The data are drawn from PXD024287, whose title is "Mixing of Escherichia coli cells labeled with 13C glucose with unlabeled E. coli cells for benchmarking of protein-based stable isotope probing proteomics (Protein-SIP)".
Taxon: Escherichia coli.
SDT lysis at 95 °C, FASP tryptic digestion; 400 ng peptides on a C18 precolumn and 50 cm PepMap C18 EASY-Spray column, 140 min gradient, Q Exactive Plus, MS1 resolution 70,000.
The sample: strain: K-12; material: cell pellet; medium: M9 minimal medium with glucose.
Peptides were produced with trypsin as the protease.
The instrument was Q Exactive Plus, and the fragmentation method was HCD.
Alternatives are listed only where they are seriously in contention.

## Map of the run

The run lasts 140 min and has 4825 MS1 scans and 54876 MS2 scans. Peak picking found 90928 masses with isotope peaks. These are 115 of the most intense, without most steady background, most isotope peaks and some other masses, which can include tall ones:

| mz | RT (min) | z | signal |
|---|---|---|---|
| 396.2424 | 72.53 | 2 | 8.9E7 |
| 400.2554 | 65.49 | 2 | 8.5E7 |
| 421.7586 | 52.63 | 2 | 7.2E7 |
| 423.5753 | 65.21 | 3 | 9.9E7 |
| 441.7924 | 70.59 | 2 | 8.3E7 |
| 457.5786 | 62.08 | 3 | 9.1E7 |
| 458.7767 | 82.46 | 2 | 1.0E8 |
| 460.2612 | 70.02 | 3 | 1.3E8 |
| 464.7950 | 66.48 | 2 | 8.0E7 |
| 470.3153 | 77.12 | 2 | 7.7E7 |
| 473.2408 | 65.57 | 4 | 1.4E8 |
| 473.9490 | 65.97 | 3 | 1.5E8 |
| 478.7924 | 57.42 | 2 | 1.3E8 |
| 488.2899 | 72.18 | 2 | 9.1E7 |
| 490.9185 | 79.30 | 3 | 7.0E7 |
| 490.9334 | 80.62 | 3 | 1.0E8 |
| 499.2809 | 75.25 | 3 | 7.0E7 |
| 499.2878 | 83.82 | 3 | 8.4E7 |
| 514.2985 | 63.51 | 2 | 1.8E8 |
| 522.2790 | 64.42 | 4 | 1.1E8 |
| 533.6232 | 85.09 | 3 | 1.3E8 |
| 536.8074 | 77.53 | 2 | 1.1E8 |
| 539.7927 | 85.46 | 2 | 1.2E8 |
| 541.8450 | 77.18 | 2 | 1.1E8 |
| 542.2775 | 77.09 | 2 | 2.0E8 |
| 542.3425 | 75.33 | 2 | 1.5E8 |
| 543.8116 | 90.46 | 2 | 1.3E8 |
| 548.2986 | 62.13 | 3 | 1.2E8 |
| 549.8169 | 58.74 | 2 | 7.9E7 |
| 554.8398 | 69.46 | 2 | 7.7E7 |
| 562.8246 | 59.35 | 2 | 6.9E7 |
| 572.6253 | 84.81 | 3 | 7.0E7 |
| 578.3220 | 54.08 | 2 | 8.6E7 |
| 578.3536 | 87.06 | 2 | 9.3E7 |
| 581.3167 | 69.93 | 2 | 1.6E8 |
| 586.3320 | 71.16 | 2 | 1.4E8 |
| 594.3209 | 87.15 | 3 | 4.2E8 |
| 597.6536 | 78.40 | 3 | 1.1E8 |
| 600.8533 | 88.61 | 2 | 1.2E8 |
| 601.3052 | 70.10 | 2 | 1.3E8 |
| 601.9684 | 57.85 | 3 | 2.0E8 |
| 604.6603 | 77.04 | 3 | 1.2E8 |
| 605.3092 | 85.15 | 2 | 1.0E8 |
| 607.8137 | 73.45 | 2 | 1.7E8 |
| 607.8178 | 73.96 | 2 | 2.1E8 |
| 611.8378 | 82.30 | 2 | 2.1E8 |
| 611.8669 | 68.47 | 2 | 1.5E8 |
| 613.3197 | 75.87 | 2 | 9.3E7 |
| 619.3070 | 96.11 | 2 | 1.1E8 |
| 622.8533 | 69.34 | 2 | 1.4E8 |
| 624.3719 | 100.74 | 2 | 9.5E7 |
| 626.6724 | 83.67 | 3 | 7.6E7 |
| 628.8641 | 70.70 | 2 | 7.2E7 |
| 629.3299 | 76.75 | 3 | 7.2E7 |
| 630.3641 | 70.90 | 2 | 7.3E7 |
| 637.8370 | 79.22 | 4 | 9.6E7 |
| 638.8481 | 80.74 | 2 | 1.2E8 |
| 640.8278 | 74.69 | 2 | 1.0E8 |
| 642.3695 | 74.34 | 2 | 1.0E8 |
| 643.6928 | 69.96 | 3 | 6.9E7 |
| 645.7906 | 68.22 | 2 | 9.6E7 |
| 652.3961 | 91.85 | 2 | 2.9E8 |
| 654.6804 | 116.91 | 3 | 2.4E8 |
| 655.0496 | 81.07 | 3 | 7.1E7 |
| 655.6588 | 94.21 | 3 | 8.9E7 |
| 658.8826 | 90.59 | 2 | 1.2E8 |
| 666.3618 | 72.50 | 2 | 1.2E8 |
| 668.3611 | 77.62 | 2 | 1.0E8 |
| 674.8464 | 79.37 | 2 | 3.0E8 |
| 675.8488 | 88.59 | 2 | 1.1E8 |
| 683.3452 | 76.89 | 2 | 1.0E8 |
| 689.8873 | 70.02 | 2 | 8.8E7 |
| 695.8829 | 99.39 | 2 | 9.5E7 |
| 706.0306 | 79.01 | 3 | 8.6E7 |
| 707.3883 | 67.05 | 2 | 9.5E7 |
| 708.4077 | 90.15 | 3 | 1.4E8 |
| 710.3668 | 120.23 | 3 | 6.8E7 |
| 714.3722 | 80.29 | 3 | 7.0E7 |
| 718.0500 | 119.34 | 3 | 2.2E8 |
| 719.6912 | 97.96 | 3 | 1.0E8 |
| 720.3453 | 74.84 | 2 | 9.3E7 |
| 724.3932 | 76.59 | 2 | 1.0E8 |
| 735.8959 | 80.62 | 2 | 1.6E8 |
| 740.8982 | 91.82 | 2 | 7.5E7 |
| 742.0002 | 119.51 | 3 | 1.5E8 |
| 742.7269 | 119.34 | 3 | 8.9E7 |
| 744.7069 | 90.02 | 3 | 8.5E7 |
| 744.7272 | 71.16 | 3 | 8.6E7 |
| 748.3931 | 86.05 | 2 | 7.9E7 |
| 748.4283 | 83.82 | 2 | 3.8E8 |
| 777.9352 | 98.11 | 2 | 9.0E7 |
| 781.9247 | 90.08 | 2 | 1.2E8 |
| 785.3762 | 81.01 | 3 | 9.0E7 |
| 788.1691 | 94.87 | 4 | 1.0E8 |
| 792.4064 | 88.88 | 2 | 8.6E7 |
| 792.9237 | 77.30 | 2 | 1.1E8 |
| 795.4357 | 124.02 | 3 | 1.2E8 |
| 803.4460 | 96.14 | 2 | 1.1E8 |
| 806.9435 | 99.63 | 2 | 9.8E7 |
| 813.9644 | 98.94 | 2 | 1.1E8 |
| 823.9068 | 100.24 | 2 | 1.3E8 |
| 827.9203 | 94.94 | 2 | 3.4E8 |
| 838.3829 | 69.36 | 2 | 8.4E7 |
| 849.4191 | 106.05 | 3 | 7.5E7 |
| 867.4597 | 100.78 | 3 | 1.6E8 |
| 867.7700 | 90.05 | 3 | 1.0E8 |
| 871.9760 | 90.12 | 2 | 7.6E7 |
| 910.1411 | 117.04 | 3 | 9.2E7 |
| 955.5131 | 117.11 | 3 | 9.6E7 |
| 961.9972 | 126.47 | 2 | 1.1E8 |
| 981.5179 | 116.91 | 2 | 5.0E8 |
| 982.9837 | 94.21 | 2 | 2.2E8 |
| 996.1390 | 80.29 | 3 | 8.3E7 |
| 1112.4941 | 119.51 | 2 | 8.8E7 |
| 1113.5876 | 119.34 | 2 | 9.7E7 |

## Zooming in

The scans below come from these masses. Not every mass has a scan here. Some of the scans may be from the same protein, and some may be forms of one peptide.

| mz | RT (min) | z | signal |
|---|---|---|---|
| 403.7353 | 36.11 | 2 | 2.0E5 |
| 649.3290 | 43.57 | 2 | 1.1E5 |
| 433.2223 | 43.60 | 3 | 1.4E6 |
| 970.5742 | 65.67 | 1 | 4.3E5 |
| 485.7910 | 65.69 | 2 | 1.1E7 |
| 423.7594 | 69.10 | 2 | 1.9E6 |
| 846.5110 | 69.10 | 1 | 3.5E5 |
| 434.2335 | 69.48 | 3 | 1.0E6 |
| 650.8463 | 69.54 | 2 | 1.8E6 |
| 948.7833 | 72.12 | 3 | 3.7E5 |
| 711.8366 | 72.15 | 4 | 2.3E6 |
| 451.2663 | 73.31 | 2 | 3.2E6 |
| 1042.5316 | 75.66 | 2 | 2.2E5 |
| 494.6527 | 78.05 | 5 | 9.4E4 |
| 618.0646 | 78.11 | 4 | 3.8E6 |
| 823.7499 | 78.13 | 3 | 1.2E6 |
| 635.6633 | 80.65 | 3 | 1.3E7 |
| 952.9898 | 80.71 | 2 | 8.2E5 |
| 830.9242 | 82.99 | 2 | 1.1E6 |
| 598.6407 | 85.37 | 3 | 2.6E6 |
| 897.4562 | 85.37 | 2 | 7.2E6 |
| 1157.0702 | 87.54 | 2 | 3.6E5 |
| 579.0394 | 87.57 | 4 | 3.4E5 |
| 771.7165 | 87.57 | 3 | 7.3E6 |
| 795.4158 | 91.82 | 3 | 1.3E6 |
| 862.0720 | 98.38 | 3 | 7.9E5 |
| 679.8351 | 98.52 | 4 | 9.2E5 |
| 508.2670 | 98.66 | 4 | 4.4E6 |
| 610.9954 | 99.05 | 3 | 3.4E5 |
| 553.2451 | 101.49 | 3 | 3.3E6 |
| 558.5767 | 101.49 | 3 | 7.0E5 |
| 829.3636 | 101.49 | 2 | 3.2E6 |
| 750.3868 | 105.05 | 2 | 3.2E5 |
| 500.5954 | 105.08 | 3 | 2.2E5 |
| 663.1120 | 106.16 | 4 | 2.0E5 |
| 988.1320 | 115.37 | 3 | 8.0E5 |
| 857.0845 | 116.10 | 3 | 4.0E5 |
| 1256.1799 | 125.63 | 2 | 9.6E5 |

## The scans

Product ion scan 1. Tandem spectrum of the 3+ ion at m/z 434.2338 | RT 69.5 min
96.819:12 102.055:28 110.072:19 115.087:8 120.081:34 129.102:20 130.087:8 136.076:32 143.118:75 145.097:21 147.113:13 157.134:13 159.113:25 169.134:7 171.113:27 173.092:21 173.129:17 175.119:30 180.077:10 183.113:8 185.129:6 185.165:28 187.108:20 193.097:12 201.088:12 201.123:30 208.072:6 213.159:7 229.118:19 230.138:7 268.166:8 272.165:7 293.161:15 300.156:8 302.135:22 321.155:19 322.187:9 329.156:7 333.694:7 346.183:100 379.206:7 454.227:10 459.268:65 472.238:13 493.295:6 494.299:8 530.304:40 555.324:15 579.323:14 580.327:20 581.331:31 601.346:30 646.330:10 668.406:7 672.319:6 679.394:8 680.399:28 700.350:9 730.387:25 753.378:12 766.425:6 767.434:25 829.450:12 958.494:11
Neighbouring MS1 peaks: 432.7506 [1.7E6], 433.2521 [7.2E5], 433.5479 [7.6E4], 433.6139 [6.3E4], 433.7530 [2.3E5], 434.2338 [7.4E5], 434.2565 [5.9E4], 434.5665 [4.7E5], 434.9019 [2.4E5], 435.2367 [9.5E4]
Candidate: AVTAEVEAALGNR [confident]
Source protein: Phosphoglucosamine mutase (glmM, P31120)
Ions assigned:
  346.183 y3
  143.118 a2
  459.268 y4
  530.304 y5
  201.123 int. VT
  601.346 y6
  175.119 y1
  102.055 imm(E)
  171.113 b2
  730.387 y7
  302.135 int. TAE
  173.092 int. TA
  145.097 int. TA-CO
  229.118 int. EV
  173.129 int. VT-CO
  472.238 b5
  157.134 int. AL-CO
  753.378 b8-H2O
  829.450 y8
  201.088 int. AE
  958.494 y9
  454.227 b5-H2O
  700.350 b7
  300.156 int. AEV
  183.113 int. VT-H2O
  230.138 y4++
  329.156 y3-NH3
  185.129 int. AL

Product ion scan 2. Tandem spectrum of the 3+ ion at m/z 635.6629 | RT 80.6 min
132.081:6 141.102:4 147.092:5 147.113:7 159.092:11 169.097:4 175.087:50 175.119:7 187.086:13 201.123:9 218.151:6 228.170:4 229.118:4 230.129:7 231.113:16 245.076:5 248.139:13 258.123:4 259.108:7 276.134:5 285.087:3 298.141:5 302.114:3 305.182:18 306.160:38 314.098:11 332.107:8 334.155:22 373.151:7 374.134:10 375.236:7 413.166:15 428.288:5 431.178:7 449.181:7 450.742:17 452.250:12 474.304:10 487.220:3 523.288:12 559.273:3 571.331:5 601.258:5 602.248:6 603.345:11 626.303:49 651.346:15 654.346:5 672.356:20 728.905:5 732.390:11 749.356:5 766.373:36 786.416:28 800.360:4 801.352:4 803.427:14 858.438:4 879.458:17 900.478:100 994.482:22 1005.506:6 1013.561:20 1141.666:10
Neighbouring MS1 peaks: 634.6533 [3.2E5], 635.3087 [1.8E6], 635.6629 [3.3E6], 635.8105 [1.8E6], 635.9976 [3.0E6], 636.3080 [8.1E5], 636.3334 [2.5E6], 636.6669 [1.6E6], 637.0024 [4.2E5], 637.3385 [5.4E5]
Candidate: FWDESVKIPAEEVTVR [confident]
Source protein: Argininosuccinate synthase (argG, P0A6E4)
Ions assigned:
  900.478 y8
  306.160 a2
  786.416 y14++
  334.155 b2
  1013.561 y9
  879.458 y15++
  450.742 y8++
  803.427 y7
  603.345 y5
  314.098 int. DES-H2O
  732.390 y6
  159.092 imm(W)
  474.304 y4
  1141.666 y10
  201.123 int. VT
  332.107 int. DES
  375.236 y3
  449.181 b3
  175.119 y1
  431.178 int. DESV
  1005.506 b8
  298.141 int. PAE
  428.288 int. SVKI
  571.331 y10++
  728.905 y13++
  245.076 int. DE
  229.118 int. EV
  228.170 int. VK
  169.097 int. PA
  141.102 int. PA-CO
  302.114 int. WD
Further peaks fit a co-eluting peptide: QFDLDQAFSAK [z=2] - y1 147.113, y2 218.151, b2 276.134, y3 305.182, y4 452.250, y5 523.288, y6 651.346, y7 766.373, y9 994.482

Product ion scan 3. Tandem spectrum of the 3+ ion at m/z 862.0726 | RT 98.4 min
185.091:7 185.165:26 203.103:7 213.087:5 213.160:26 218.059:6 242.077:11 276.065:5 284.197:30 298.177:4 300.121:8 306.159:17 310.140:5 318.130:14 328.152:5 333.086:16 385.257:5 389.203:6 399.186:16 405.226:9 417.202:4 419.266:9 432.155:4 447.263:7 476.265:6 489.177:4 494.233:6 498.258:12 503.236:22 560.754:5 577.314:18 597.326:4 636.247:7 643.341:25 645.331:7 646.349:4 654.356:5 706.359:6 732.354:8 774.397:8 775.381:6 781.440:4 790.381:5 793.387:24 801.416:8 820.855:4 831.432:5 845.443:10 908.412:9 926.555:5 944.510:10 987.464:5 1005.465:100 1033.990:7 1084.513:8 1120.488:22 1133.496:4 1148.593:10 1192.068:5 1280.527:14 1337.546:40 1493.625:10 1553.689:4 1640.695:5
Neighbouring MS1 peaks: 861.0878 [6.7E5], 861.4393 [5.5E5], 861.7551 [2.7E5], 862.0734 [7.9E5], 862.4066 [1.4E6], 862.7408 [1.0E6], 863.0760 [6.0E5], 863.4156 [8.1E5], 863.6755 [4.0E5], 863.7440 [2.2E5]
Candidate: VIAYPTEAVFGVGC(cam)DPDSETAVMR [confident]
Source protein: Threonylcarbamoyl-AMP synthase (tsaC, Q8X8F8)
Ions assigned:
  1005.465 y9
  1337.546 y12
  284.197 b3
  185.165 a2
  213.160 b2
  793.387 y7
  503.236 y9++
  1120.488 y10
  577.314 y5
  306.159 y2
  399.186 int. PTEA
  333.086 int. GC(cam)D
  318.130 int. SET
  1280.527 y11
  498.258 int. PTEAV
  1148.593 b11
  845.443 b8
  944.510 b9
  1493.625 y14
  908.412 y8
  419.266 a4
  405.226 y3
  300.121 int. PDS
  774.397 b7
  447.263 b4
  185.091 int. DP-CO
  494.233 y9-H2O++
  476.265 y4
  218.059 int. GC(cam)
  706.359 y6
  775.381 y7-H2O
  560.754 y10++
  328.152 int. PTE
  213.087 int. DP
  276.065 int. C(cam)D
  1640.695 y15
  310.140 int. PTE-H2O
  987.464 y9-H2O
  820.855 y15++
  432.155 int. VGC(cam)D

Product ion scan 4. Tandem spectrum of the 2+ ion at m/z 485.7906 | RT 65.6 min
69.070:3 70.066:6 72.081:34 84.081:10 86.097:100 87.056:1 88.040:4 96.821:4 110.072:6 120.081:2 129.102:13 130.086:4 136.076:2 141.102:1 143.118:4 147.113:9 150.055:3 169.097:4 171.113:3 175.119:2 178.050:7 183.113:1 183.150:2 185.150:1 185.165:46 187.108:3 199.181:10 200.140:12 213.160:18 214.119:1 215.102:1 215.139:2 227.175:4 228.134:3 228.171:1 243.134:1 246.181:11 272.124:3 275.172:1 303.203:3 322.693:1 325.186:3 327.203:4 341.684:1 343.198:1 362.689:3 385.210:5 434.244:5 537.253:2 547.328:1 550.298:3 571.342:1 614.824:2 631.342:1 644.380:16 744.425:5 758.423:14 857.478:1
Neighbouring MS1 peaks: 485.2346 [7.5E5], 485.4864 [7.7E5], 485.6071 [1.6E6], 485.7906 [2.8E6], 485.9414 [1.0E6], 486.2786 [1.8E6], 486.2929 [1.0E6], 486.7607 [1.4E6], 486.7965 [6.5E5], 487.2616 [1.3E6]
Candidate: IVNPIMGVK [confident]
Source protein: Argininosuccinate synthase (argG, P0A6E4)
Ions assigned:
  86.097 imm(L/I)
  185.165 a2
  72.081 imm(V)
  213.160 b2
  644.380 y6
  758.423 y7
  129.102 y1-H2O
  246.181 y2
  84.081 imm(K-NH3)
  147.113 y1
  70.066 imm(P)
  434.244 y4
  130.086 y1-NH3
  327.203 b3
  325.186 int. NPI
  303.203 y3
  322.693 y6++
  228.171 y2-H2O
  214.119 int. VN
  87.056 imm(N)
  547.328 y5

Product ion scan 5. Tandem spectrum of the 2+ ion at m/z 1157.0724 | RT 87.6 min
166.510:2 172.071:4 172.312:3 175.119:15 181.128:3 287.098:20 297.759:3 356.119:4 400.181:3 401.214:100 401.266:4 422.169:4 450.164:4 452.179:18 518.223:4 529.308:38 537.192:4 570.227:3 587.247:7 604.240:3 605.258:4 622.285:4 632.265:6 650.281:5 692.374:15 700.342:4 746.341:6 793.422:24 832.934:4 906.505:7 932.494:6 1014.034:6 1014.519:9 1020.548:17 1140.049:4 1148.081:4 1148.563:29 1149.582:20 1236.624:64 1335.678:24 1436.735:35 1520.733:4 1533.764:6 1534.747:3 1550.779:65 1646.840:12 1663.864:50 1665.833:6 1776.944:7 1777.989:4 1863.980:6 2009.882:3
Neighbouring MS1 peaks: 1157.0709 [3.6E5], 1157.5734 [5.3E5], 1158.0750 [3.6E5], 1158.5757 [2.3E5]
Candidate: GNDYSILNTVSENLTYKPER [confident]
Source protein: Argininosuccinate synthase (argG, P0A6E4)
Ions assigned:
  401.214 y3
  1550.779 y13
  1236.624 y10
  1663.864 y14
  529.308 y4
  1436.735 y12
  1148.563 prec-NH3++
  1335.678 y11
  793.422 y6
  1149.582 y9
  287.098 b3
  1020.548 y8
  175.119 y1
  692.374 y5
  1646.840 y14-NH3
  1776.944 y15
  906.505 y7
  1533.764 y13-NH3
  932.494 y16++
  632.265 b6-H2O
  1863.980 y16
  1014.034 y17++
  746.341 b7-NH3
  650.281 b6
  450.164 b4
  537.192 b5
  1148.081 prec-H2O++
  422.169 a4
  1520.733 b14
  172.071 b2
  622.285 a6

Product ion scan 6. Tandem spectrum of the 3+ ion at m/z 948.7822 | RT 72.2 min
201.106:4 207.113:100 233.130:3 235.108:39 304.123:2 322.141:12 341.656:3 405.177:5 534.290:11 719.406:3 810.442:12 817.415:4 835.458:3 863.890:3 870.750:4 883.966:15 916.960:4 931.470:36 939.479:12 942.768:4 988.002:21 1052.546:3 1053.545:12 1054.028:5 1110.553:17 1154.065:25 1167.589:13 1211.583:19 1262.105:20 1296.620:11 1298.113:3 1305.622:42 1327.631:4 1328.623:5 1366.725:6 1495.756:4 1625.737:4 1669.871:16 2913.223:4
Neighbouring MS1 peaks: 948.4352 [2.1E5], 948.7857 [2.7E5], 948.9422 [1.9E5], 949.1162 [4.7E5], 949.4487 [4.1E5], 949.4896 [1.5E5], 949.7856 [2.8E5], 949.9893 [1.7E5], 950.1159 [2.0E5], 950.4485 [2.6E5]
Candidate: AYSTDSNMLGATHEAKDLEYLNSSVK [confident]
Source protein: Argininosuccinate synthase (argG, P0A6E4)
Ions assigned:
  207.113 a2
  1305.622 y24++
  235.108 b2
  931.470 y17++
  1154.065 y21++
  988.002 y18++
  1262.105 y23++
  1211.583 y22++
  1110.553 y20++
  1167.589 y10
  322.141 b3
  810.442 y7
  939.479 y8
  1296.620 y24-H2O++
  534.290 y5
  1366.725 y12
  405.177 b4-H2O
  870.750 y24+++
  1495.756 y13

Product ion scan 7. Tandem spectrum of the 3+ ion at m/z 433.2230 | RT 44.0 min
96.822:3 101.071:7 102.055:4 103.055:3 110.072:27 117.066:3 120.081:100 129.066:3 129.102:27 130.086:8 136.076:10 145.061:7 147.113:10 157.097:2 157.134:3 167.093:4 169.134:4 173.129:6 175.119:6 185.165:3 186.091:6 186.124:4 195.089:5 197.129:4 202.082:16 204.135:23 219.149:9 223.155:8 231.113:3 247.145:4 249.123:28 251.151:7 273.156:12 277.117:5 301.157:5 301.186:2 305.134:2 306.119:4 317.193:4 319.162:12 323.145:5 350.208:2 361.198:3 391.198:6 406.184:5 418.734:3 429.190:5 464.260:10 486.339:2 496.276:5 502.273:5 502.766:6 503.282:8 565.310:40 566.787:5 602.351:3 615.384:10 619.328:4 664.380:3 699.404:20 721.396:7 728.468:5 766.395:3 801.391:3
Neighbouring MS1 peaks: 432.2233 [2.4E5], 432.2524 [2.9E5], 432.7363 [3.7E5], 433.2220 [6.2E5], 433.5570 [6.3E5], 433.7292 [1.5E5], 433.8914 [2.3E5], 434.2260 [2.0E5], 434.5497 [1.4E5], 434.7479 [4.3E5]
Candidate: FEQGHPVALN(deam)GK [confident]
Source protein: Argininosuccinate synthase (argG, P0A6E4)
Ions assigned:
  120.081 imm(F)
  249.123 a2
  129.102 y1-H2O
  110.072 imm(H)
  204.135 y2
  699.404 y7
  319.162 y3
  147.113 y1
  130.086 y1-NH3
  503.282 y5
  101.071 imm(Q)
  502.766 y10-NH3++
  195.089 int. GH
  277.117 b2
  496.276 int. PVALN(deam)
  323.145 int. QGH
  566.787 y11-H2O++
  169.134 int. PV-CO
  186.124 y2-H2O
  102.055 imm(E)
  197.129 int. PV
  167.093 int. GH-CO
  602.351 y6
  418.734 y8++
  350.208 y7++

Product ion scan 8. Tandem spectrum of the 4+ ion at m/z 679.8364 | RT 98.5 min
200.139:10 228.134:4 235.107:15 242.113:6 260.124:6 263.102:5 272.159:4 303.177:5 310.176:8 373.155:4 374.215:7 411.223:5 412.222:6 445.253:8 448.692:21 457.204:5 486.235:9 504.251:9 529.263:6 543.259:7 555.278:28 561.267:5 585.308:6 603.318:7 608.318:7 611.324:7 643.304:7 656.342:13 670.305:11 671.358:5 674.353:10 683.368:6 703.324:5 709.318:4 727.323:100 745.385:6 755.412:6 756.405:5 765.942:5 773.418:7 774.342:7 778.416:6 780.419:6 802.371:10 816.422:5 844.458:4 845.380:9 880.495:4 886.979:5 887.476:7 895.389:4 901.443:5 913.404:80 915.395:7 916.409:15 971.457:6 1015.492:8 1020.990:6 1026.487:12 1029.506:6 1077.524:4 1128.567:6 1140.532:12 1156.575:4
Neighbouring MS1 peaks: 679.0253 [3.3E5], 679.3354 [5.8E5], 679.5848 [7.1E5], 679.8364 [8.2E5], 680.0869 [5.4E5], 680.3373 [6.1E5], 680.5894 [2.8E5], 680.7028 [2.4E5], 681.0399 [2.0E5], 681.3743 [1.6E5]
Candidate: AVTGTMLVAAMKEDGVNIWGDGSTYK selected as M+2 [confident]
Source protein: Argininosuccinate synthase (argG, P0A6E4)
Ions assigned:
  727.323 y7
  913.404 y8
  555.278 y5
  448.692 y8-NH3++
  656.342 b7-H2O
  1026.487 y9
  1140.532 y10
  670.305 y6
  200.139 int. NI-CO
  674.353 b7
  310.176 y2
  773.418 b8
  543.259 b6-H2O
  755.412 b8-H2O
  260.124 int. TGT
  971.457 y18++
  242.113 int. TGT-H2O
  1020.990 y19++
  412.222 b5-H2O
  561.267 b6
  457.204 y8++
  411.223 y3
  1077.524 y20++
  272.159 b3
  895.389 y8-H2O
  844.458 b9
  228.134 int. NI
  709.318 y7-H2O

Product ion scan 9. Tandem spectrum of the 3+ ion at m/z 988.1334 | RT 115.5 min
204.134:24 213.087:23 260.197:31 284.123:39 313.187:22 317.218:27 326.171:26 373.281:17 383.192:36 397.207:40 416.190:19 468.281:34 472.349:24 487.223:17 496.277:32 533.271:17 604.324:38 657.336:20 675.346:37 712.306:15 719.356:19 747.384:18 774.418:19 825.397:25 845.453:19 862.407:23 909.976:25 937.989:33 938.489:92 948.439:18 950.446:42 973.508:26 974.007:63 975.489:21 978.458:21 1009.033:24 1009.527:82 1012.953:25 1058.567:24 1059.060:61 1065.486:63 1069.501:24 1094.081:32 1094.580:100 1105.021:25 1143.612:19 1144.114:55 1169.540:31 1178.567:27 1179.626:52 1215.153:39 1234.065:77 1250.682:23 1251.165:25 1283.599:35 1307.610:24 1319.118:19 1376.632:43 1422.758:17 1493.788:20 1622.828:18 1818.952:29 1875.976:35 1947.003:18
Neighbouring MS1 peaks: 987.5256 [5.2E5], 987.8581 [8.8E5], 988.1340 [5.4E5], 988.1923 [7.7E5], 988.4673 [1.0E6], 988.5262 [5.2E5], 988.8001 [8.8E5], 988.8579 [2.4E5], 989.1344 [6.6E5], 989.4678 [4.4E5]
Candidate: LPDAVEEAIEAEMEKEISC(cam)VDSAELGK [confident]
Source protein: Phosphoglucosamine mutase (glmM, P31120)
Ions assigned:
  938.489 b9
  1234.065 y22++
  1065.486 y10
  1376.632 y25++
  397.207 b4
  284.123 int. PDA
  604.324 y6
  383.192 int. PDAV
  1283.599 y23++
  468.281 a5
  496.277 b5
  1169.540 y21++
  317.218 y3
  1178.567 y11
  326.171 b3
  1012.953 y18++
  825.397 b8
  1105.021 y20++
  204.134 y2
  1307.610 y12
  1069.501 y19++
  978.458 y9
  719.356 y7
  1319.118 y24++
  948.439 y17++
Further peaks fit a co-eluting peptide: FGVSAAAAVAVAAGPVEAAEEKTEFDVILK [z=3] - y2 260.197, y3 373.281, y4 472.349, b6 533.271, b8 675.346, b9 774.418, b10 845.453, b14 1143.612

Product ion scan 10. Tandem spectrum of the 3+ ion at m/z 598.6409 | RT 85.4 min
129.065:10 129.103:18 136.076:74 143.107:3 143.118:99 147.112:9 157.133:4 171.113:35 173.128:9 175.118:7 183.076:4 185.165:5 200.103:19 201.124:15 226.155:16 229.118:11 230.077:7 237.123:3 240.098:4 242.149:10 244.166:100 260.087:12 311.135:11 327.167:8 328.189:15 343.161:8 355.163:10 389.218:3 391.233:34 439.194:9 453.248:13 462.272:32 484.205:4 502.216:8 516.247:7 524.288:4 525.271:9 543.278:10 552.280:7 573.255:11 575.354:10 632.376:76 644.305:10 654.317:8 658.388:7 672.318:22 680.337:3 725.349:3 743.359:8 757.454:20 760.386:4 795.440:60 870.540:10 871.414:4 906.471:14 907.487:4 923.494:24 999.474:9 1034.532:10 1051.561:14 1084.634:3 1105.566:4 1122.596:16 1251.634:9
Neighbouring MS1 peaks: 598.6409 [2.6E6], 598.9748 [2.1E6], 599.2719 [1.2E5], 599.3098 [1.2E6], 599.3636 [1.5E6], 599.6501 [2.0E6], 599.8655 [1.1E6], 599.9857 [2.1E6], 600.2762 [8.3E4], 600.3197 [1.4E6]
Candidate: AVGDSLEAQQYGIAFPK [confident]
Source protein: Glutamine-binding periplasmic protein (glnH, P0AEQ5)
Ions assigned:
  244.166 y2
  143.118 a2
  632.376 y6
  136.076 imm(Y)
  795.440 y7
  171.113 b2
  391.233 y3
  462.272 y4
  923.494 y8
  672.318 b7
  200.103 int. AQ
  129.103 y1-H2O
  226.155 y2-H2O
  1122.596 y10
  201.124 int. SL
  906.471 y8-NH3
  1051.561 y9
  260.087 int. GDS
  242.149 int. GIA
  1034.532 y9-NH3
  575.354 y5
  543.278 b6
  1251.634 y11
  999.474 b10
  173.128 int. SL-CO
  147.112 y1
  525.271 b6-H2O
  743.359 b8
  343.161 b4
  1105.566 y10-NH3
  871.414 b9
  389.218 int. GIAF
  725.349 b8-H2O
Further peaks fit a co-eluting peptide: IDVIVQALAGAK [z=2] - b2 229.118, b3 328.189, y7 658.388, y8 757.454, y9 870.540, y11 1084.634

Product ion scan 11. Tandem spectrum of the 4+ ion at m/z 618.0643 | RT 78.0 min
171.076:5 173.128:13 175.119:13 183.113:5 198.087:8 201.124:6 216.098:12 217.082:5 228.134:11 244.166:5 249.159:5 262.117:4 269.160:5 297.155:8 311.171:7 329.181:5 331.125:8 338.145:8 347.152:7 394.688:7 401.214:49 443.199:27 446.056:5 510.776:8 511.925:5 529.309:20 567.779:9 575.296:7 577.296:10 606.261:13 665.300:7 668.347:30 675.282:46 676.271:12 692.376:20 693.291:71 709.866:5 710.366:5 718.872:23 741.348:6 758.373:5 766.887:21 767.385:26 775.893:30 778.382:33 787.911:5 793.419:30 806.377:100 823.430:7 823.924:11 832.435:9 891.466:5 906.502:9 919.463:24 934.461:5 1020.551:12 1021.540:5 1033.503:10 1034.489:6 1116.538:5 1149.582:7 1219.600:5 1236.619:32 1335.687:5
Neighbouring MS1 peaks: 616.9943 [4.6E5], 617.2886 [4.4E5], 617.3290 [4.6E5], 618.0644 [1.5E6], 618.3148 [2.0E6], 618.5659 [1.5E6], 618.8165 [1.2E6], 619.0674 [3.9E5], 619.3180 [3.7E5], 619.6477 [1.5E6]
Against scan 5, this peptide measures about 156.10 Da heavier. Recurring here: scan 5's y4, y5, y6, y7, y8, y9, y10 and y11. Moved by the same mass: that scan's b3 to 443.199 (b4 here), b4 to 606.261 (b5 here), b5 to 693.291 (b6 here), b6 to 806.377 (b7 here).
Candidate: RGNDYSILNTVSENLTYKPER [confident]
Source protein: Argininosuccinate synthase (argG, P0A6E4)
Ions assigned:
  806.377 b7
  693.291 b6
  401.214 y3
  675.282 b6-H2O
  778.382 a7
  1236.619 y10
  793.419 y6
  668.347 y11++
  775.893 y13++
  443.199 b4
  767.385 y13-NH3++
  919.463 b8
  718.872 y12++
  766.887 y13-H2O++
  692.376 y5
  529.309 y4
  175.119 y1
  173.128 int. SI-CO
  606.261 b5
  1020.551 y8
  676.271 b6-NH3
  216.098 int. NT
  228.134 int. LN
  823.924 y14-NH3++
  1033.503 b9
  832.435 y14++
  906.502 y7
  567.779 b10++
  510.776 y8++
  331.125 int. SEN
  198.087 int. NT-H2O
  338.145 b6-H2O++
  665.300 a6
  1149.582 y9
  575.296 y9++
  823.430 y14-H2O++
  394.688 b7-H2O++
  347.152 b6++
  311.171 int. LNT-H2O
  201.124 int. SI
  891.466 a8
  1335.687 y11
  329.181 int. LNT
  217.082 int. SE
  710.366 y12-H2O++ iso1
  709.866 y12-H2O++
  1116.538 b10-H2O
  183.113 int. SI-H2O
  1219.600 y10-NH3

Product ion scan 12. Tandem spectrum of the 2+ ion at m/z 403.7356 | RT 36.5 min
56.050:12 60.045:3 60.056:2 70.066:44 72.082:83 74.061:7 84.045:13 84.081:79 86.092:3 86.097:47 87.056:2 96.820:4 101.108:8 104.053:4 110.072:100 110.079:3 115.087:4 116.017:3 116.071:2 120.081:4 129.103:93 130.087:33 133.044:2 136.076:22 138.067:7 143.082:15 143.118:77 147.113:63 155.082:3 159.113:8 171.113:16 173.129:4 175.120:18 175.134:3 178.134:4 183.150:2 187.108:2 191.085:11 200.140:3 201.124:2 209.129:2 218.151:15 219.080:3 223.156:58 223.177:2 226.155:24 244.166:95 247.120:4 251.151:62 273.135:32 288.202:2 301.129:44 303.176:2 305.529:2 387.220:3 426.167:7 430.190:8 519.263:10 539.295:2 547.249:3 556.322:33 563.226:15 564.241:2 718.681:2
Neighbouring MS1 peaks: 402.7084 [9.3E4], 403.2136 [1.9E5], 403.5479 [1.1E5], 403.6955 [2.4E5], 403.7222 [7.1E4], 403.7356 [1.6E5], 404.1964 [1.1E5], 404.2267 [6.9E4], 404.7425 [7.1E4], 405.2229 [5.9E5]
Candidate: HLPVGQR [likely]
Source protein: Argininosuccinate synthase (argG, P0A6E4), if the peptide is right
Ions assigned:
  110.072 imm(H)
  72.082 imm(V)
  251.151 b2
  223.156 a2
  86.097 imm(L/I)
  70.066 imm(P)
  556.322 y5
  175.120 y1
  84.045 imm(Q-NH3)
  303.176 y2
  539.295 y5-NH3

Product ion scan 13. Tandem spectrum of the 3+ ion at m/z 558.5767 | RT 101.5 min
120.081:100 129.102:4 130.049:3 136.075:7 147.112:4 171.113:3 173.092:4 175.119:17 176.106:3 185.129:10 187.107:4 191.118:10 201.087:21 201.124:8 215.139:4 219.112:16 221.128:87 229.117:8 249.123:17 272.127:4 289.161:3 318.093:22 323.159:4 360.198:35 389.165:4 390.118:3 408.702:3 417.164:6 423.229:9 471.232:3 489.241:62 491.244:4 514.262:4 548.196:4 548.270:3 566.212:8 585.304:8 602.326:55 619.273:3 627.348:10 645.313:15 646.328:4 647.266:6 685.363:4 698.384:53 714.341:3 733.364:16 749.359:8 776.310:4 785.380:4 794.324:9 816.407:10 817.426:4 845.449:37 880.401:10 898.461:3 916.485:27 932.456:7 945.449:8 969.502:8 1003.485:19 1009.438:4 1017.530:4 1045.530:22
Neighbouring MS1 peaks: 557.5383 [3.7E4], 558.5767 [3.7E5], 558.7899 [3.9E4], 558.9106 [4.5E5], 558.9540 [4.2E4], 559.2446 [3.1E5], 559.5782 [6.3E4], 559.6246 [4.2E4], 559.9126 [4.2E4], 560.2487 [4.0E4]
Candidate: TFSDDVEM(ox)MLEANR [likely] or TFSDDVEMM(ox)LEANR [unlikely]
Too few site-determining ions to place the modification firmly.
Source protein: Argininosuccinate synthase (argG, P0A6E4)
Ions assigned, assuming the first:
  120.081 imm(F)
  221.128 a2
  489.241 y4
  602.326 y5
  360.198 y3
  318.093 int. SDD
  201.087 int. EA
  249.123 b2
  175.119 y1
  733.364 y6
  880.401 y7
  816.407 y7-CH4SO
  794.324 b7
  945.449 y8-CH4SO
  229.117 int. VE
  585.304 y5-NH3
  566.212 b5
  201.124 int. VE-CO
  647.266 b6-H2O
  417.164 int. SDDV
  776.310 b7-H2O
  173.092 int. EA-CO
  1009.438 y8
  548.196 b5-H2O
  289.161 y2
  471.232 y4-H2O

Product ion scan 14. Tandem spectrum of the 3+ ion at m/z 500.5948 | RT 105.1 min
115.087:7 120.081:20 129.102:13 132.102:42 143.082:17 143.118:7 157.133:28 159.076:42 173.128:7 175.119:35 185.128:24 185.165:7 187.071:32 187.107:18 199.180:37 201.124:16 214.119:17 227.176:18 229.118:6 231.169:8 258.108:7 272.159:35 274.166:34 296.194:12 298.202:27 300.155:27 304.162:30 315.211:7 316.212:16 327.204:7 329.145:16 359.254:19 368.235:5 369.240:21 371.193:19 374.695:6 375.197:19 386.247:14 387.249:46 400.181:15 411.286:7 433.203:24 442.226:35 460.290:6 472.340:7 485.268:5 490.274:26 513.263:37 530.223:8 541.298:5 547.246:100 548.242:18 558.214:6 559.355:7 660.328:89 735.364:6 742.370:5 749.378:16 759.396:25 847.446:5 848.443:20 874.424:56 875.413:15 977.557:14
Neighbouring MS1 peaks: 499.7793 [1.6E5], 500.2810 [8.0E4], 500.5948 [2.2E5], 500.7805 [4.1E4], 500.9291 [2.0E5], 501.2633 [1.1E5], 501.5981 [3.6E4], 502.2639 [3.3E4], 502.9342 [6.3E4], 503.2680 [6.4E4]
Candidate: DAIAAAIDVLNEER [confident]
Source protein: Threonylcarbamoyl-AMP synthase (tsaC, Q8X8F8)
Ions assigned:
  547.246 y4
  660.328 y5
  874.424 y7
  159.076 a2
  513.263 b6
  175.119 y1
  272.159 a3
  442.226 b5
  187.071 b2
  304.162 y2
  157.133 int. AI-CO
  300.155 b3
  759.396 y6
  185.128 int. AI
  433.203 y3
  371.193 b4
  214.119 int. AAA
  143.082 int. AA
  201.124 int. ID-CO
  530.223 y4-NH3
  327.204 int. VLN
  115.087 int. AA-CO
  229.118 int. ID
  742.370 y6-NH3
  485.268 a6

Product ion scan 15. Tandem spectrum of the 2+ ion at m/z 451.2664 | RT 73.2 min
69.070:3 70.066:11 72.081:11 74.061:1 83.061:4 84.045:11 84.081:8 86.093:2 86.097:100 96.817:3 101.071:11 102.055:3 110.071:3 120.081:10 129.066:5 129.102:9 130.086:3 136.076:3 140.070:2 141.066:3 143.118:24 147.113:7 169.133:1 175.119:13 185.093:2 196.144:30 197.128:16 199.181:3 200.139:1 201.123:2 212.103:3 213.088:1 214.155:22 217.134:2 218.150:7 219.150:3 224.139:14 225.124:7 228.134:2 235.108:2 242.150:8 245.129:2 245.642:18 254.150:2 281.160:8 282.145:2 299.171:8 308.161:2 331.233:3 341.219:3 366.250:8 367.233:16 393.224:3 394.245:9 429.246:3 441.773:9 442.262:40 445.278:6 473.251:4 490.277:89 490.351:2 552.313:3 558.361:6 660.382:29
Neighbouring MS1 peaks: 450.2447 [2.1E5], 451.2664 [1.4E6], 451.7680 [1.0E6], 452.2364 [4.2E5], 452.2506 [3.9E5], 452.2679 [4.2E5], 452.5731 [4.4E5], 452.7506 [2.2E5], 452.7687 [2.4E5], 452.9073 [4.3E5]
Candidate: QLGIPFAR [confident]
Source protein: Phosphoglucosamine mutase (glmM, P31120)
Ions assigned:
  86.097 imm(L/I)
  490.277 y4
  442.262 prec-H2O++
  660.382 y6
  214.155 a2
  245.642 y4++
  224.139 b2-H2O
  175.119 y1
  101.071 a1
  84.045 imm(Q-NH3)
  70.066 imm(P)
  120.081 imm(F)
  394.245 b4-H2O
  242.150 b2
  281.160 b3-H2O
  299.171 b3
  225.124 b2-NH3
  473.251 y4-NH3
  393.224 y3
  429.246 int. IPFA
  217.134 int. PF-CO
  282.145 b3-NH3
  245.129 int. PF

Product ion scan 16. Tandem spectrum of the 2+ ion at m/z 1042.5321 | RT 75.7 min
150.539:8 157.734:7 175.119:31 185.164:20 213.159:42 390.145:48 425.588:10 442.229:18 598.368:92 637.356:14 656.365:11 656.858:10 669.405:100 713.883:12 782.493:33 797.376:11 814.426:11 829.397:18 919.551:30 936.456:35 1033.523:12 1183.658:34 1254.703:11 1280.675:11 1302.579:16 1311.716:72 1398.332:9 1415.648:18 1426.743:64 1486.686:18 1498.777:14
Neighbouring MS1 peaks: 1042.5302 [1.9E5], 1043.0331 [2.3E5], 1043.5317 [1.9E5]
Candidate: IVVDC(cam)AN(deam)GATYHIAPNVLR [confident]
Source protein: Phosphoglucosamine mutase (glmM, P31120)
Ions assigned:
  669.405 y6
  598.368 y5
  1311.716 y12
  1426.743 y13
  213.159 b2
  936.456 y17++
  1183.658 y10
  782.493 y7
  175.119 y1
  919.551 y8
  185.164 a2
  1486.686 b14
  829.397 y15++
  1415.648 b13
  1302.579 b12
  713.883 y13++
  1033.523 prec-H2O++
  656.365 y12++
  1254.703 y11

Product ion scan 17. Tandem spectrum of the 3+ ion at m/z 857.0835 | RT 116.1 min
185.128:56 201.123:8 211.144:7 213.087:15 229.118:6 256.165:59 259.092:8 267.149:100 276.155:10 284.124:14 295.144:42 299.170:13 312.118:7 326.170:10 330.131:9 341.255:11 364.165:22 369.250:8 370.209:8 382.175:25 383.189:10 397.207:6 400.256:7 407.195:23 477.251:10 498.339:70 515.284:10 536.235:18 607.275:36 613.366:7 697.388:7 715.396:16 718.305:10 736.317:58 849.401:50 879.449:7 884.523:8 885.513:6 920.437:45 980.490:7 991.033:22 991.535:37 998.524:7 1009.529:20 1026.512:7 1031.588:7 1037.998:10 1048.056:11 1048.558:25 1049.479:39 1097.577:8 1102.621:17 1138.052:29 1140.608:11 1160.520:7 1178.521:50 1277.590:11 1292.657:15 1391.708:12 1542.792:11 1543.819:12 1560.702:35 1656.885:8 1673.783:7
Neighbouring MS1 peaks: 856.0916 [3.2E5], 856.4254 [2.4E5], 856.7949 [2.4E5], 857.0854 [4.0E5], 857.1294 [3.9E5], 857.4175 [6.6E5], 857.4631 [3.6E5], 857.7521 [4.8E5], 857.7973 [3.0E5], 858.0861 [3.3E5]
Candidate: FFSIDGTKLPDAVEEAIEAEMEK [confident]
Source protein: Phosphoglucosamine mutase (glmM, P31120)
Ions assigned:
  267.149 a2
  736.317 y6
  185.128 int. AI
  849.401 y7
  1178.521 y10
  920.437 y8
  295.144 b2
  1049.479 y9
  607.275 y5
  1560.702 y14
  1138.052 y21++
  382.175 b3
  407.195 y3
  364.165 b3-H2O
  1009.529 b9
  536.235 y4
  213.087 int. PD
  1292.657 b12
  284.124 int. PDA
  1391.708 b13
  1277.590 y11
  1037.998 y19++
  383.189 int. PDAV
  477.251 b4-H2O
  326.170 int. LPD
  718.305 y6-H2O
  276.155 y2
  330.131 int. EEA
  201.123 int. SI
  259.092 int. EE
  1160.520 y10-H2O
  1673.783 y15
  211.144 int. LP
  400.256 int. GTKL
  312.118 int. EEA-H2O
  980.490 y18++
  229.118 int. ID
  397.207 int. LPDA

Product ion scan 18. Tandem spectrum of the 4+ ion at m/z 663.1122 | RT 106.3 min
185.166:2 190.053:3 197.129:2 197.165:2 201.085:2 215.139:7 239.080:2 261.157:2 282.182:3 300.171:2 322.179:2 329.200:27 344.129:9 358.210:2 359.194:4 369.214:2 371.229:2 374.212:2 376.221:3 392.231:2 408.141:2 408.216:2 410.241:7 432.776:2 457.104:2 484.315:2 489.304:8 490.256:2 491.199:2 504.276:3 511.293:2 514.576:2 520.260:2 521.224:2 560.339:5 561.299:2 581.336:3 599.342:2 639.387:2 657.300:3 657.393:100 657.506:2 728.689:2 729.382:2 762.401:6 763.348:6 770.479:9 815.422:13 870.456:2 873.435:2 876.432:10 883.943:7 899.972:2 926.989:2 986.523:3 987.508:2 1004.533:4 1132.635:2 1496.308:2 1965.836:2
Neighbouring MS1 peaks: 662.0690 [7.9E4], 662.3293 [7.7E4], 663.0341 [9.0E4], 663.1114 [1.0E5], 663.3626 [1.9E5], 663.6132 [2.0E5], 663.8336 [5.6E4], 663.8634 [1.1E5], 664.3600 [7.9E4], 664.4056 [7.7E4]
Candidate: ELKLDYELKPMDFSGIIPALQTK [confident]
Source protein: Glutamine-binding periplasmic protein (glnH, P0AEQ5)
Ions assigned:
  657.393 y6
  329.200 y6++
  770.479 y7
  344.129 int. PMD
  489.304 y4
  215.139 a2
  883.943 b15++
  410.241 int. PALQ
  762.401 b6
  560.339 y5
  1004.533 b8
  359.194 y3-NH3
  376.221 y3
  986.523 b8-H2O
  581.336 b5-H2O
  282.182 int. IPA
  1132.635 b9
  639.387 y6-H2O
  358.210 y3-H2O
  521.224 int. LDYE
  484.315 b4
  599.342 b5
  491.199 int. PMDF
  873.435 b7-H2O
  987.508 b8-NH3
  371.229 b3
  408.141 int. DYE
  300.171 b5++

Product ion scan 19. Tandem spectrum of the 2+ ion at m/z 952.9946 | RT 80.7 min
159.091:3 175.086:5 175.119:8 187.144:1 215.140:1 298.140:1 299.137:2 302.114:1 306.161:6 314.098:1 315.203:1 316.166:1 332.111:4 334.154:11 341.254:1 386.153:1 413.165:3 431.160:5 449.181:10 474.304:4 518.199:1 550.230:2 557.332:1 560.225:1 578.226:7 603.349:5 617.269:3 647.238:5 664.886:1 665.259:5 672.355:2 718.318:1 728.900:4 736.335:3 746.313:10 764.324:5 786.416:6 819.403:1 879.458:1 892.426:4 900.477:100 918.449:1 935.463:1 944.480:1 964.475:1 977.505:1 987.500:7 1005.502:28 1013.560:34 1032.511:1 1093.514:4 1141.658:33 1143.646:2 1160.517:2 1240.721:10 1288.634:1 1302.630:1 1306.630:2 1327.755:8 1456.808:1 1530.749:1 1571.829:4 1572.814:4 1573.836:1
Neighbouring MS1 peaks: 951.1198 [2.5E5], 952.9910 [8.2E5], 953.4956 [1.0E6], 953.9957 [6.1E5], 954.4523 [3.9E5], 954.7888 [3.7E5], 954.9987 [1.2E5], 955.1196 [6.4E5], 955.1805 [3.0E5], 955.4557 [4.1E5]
The same neutral mass as scan 2, at another charge and at about the same time. Recurring here: that scan's y4, y5, y8, y9, y10, y13++, y14++ and y15++.
Candidate: FWDESVKIPAEEVTVR [confident]
Source protein: Argininosuccinate synthase (argG, P0A6E4)
Ions assigned:
  900.477 y8
  1013.560 y9
  1141.658 y10
  1005.502 b8
  334.154 b2
  449.181 b3
  1240.721 y11
  746.313 b6-H2O
  175.119 y1
  1327.755 y12
  987.500 b8-H2O
  578.226 b4
  786.416 y14++
  306.161 a2
  764.324 b6
  647.238 b5-H2O
  603.349 y5
  665.259 b5
  892.426 b7
  728.900 y13++
  474.304 y4
  1571.829 y14
  332.111 int. DES
  159.091 imm(W)
  550.230 a4
  302.114 int. WD
  314.098 int. DES-H2O
  977.505 a8
  879.458 y15++
  315.203 int. SVK
  1302.630 b11
  341.254 int. VKI
  1456.808 y13
  1530.749 b13
  944.480 prec-NH3++
  298.140 int. PAE

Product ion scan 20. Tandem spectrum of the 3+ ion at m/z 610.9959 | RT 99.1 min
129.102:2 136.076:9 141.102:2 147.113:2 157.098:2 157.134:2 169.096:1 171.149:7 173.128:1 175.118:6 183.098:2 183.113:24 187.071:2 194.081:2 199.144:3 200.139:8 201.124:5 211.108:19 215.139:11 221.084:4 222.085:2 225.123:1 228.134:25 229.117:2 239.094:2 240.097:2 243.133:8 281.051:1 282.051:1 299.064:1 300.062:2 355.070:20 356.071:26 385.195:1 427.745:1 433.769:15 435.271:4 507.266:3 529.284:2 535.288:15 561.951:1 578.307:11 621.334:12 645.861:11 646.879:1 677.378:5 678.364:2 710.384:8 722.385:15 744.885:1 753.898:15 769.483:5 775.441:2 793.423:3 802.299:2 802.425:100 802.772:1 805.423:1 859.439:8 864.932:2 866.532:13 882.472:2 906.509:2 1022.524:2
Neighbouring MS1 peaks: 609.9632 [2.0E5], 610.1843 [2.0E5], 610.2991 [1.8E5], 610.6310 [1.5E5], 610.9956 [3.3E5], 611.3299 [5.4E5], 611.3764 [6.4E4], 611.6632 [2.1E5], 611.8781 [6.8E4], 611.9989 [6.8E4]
Candidate: LNPSEIRDALTGELFR [confident]
Source protein: Threonylcarbamoyl-AMP synthase (tsaC, Q8X8F8)
Ions assigned:
  802.425 y14++
  228.134 b2
  211.108 b2-NH3
  753.898 y13++
  722.385 y6
  535.288 y14+++
  621.334 y5
  645.861 y11++
  215.139 int. LT
  200.139 a2
  710.384 y12++
  243.133 int. EI
  859.439 y15++
  175.118 y1
  435.271 y3
  793.423 b7-NH3
  187.071 int. DA
  906.509 y8
  225.123 int. EI-H2O

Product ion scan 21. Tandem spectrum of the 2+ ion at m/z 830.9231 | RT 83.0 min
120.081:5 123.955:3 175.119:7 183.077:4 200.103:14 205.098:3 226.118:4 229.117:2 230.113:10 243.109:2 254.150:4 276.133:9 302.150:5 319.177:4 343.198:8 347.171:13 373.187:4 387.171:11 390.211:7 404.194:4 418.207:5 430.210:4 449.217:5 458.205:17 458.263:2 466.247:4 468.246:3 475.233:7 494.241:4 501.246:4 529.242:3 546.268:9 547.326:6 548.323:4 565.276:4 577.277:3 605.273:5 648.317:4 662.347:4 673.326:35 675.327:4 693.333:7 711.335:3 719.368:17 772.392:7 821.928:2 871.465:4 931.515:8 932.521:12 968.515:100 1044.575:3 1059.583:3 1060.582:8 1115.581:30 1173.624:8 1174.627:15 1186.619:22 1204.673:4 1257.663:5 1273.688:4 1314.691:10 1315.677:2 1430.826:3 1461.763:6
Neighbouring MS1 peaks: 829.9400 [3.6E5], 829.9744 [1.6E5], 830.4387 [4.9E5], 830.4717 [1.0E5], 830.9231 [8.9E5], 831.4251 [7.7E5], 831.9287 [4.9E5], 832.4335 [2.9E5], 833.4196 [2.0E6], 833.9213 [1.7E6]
Candidate: AQFGAAFPVVPGETGGR [confident]
Source protein: Threonylcarbamoyl-AMP synthase (tsaC, Q8X8F8)
Ions assigned:
  968.515 y10
  673.326 y7
  1115.581 y11
  1186.619 y12
  458.205 b5-NH3
  200.103 b2
  347.171 b3
  387.171 b4-NH3
  1314.691 y14
  546.268 b6
  276.133 int. QF
  175.119 y1
  390.211 y4
  693.333 b7
  772.392 y8
  475.233 b5
  1461.763 y15
  1257.663 y13
  120.081 imm(F)
  404.194 b4
  183.077 b2-NH3
  319.177 a3
  871.465 y9
  254.150 int. VPG
  373.187 y4-NH3
  501.246 y5-H2O
  675.327 b7-H2O
  529.242 b6-NH3
  205.098 int. FG
  821.928 prec-H2O++
Further peaks fit a co-eluting peptide: GTLDVNQVIGDTTAVR [z=2] - y6 662.347, y7 719.368, y10 1059.583, y11 1173.624

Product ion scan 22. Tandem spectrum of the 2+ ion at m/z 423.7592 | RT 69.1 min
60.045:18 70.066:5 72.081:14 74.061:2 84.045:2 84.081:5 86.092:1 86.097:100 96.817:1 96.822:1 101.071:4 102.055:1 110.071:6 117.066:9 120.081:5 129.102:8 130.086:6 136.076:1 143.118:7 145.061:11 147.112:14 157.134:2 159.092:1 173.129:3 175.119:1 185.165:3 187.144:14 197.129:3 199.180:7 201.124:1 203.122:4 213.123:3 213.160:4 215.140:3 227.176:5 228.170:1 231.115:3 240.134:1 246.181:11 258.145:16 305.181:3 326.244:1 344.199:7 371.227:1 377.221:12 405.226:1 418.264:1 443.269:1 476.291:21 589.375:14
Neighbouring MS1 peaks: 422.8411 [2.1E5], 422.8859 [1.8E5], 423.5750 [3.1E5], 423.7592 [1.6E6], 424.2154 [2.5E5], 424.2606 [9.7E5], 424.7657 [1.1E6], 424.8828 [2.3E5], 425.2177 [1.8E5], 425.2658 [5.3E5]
Candidate: SGLLVMVK [confident]
Source protein: Glutamine-binding periplasmic protein (glnH, P0AEQ5)
Ions assigned:
  86.097 imm(L/I)
  476.291 y4
  60.045 a1
  258.145 b3
  589.375 y5
  72.081 imm(V)
  147.112 y1
  377.221 y3
  246.181 y2
  145.061 b2
  117.066 a2
  129.102 y1-H2O
  199.180 int. LL-CO
  344.199 int. LVM
  130.086 y1-NH3
  84.081 imm(K-NH3)
  227.176 int. LL
  213.160 int. LV
  203.122 int. VM-CO
  231.115 int. VM
  185.165 int. LV-CO
  228.170 y2-H2O
  326.244 int. LLV
  240.134 b3-H2O
  443.269 int. LVMV
  371.227 b4

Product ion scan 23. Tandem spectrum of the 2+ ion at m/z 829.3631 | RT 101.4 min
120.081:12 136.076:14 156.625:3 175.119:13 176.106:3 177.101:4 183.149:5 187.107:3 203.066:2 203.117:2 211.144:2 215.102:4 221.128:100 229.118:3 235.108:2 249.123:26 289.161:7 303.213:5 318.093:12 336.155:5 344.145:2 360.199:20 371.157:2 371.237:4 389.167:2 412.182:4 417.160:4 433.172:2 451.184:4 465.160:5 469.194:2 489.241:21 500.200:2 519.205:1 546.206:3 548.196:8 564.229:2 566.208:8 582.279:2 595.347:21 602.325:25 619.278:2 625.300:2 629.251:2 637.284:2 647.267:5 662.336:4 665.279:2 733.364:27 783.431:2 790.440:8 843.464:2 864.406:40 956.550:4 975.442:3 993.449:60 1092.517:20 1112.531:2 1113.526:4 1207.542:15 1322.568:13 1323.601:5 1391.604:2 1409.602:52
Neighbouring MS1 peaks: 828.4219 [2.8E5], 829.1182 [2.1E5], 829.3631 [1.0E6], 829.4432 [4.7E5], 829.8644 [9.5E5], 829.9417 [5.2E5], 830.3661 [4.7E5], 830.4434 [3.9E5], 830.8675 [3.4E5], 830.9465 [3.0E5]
Candidate: TFSDDVEMMLEANR [confident]
Source protein: Argininosuccinate synthase (argG, P0A6E4)
Ions assigned:
  221.128 a2
  993.449 y8
  1409.602 y12
  864.406 y7
  733.364 y6
  249.123 b2
  602.325 y5
  489.241 y4
  360.199 y3
  1092.517 y9
  1207.542 y10
  1322.568 y11
  175.119 y1
  318.093 int. SDD
  120.081 imm(F)
  548.196 b5-H2O
  566.208 b5
  289.161 y2
  647.267 b6-H2O
  336.155 b3
  465.160 int. FSDD
  417.160 int. SDDV
  215.102 int. DV
  451.184 b4
  187.107 int. DV-CO
  975.442 y8-H2O
  229.118 int. VE
  433.172 b4-H2O
  235.108 int. FS
  637.284 a6
  1391.604 y12-H2O
  665.279 b6
  344.145 int. DVE
  203.066 int. SD

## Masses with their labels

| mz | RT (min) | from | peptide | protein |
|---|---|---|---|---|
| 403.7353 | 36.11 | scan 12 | HLPVGQR (uncertain) | argG, if the peptide is right |
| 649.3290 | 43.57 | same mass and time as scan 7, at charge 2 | FEQGHPVALN(deam)GK | argG |
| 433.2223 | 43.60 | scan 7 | FEQGHPVALN(deam)GK | argG |
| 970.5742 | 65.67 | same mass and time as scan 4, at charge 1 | IVNPIMGVK | argG |
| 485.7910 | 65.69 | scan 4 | IVNPIMGVK | argG |
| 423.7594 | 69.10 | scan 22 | SGLLVMVK | glnH |
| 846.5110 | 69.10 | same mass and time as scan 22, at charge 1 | SGLLVMVK | glnH |
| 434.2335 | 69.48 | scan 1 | AVTAEVEAALGNR | glmM |
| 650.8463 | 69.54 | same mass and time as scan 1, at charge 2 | AVTAEVEAALGNR | glmM |
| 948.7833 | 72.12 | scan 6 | AYSTDSNMLGATHEAKDLEYLNSSVK | argG |
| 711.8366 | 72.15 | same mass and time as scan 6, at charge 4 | AYSTDSNMLGATHEAKDLEYLNSSVK | argG |
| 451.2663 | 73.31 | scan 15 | QLGIPFAR | glmM |
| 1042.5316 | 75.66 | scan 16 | IVVDC(cam)AN(deam)GATYHIAPNVLR | glmM |
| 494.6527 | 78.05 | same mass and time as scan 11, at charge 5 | RGNDYSILNTVSENLTYKPER | argG |
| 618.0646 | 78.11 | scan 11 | RGNDYSILNTVSENLTYKPER | argG |
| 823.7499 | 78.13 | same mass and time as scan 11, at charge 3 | RGNDYSILNTVSENLTYKPER | argG |
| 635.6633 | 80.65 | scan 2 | FWDESVKIPAEEVTVR | argG |
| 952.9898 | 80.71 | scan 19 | FWDESVKIPAEEVTVR | argG |
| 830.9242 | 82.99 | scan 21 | AQFGAAFPVVPGETGGR | tsaC |
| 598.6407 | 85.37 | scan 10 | AVGDSLEAQQYGIAFPK | glnH |
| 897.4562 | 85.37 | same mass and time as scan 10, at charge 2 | AVGDSLEAQQYGIAFPK | glnH |
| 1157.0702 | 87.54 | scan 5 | GNDYSILNTVSENLTYKPER | argG |
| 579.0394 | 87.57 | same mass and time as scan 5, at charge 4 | GNDYSILNTVSENLTYKPER | argG |
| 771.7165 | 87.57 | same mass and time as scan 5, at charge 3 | GNDYSILNTVSENLTYKPER | argG |
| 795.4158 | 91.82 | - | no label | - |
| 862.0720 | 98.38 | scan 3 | VIAYPTEAVFGVGC(cam)DPDSETAVMR | tsaC |
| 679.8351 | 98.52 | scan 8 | AVTGTMLVAAMKEDGVNIWGDGSTYK selected as M+2 | argG |
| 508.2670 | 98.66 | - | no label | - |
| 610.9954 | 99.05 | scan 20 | LNPSEIRDALTGELFR | tsaC |
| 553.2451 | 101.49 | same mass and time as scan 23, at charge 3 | TFSDDVEMMLEANR | argG |
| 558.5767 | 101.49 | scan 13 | TFSDDVEM(ox)MLEANR (site uncertain) | argG |
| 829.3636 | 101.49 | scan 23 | TFSDDVEMMLEANR | argG |
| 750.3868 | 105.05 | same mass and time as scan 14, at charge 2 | DAIAAAIDVLNEER | tsaC |
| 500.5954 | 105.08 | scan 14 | DAIAAAIDVLNEER | tsaC |
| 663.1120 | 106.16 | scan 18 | ELKLDYELKPMDFSGIIPALQTK | glnH |
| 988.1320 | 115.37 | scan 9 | LPDAVEEAIEAEMEKEISC(cam)VDSAELGK | glmM |
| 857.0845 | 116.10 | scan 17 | FFSIDGTKLPDAVEEAIEAEMEK | glmM |
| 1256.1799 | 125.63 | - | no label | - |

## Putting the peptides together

- Scans 1, 9, 15, 16 and 17: 5 peptides of Phosphoglucosamine mutase (glmM, P31120). These scans cover residues 113-147, 177-195, 296-303 and 393-405 of its 445 residues.
- Scans 2, 4, 5, 6, 7, 8, 11, 13, 19 and 23: 8 peptides of Argininosuccinate synthase (argG, P0A6E4). These scans cover residues 108-133, 190-266 and 366-386 of its 447 residues. Scan 12 may belong here too.
- Scans 3, 14, 20 and 21: 4 peptides of Threonylcarbamoyl-AMP synthase (tsaC, Q8X8F8). These scans cover residues 8-45 and 156-188 of its 190 residues.
- Scans 10, 18 and 22: 3 peptides of Glutamine-binding periplasmic protein (glnH, P0AEQ5). These scans cover residues 60-82, 110-117 and 197-213 of its 248 residues.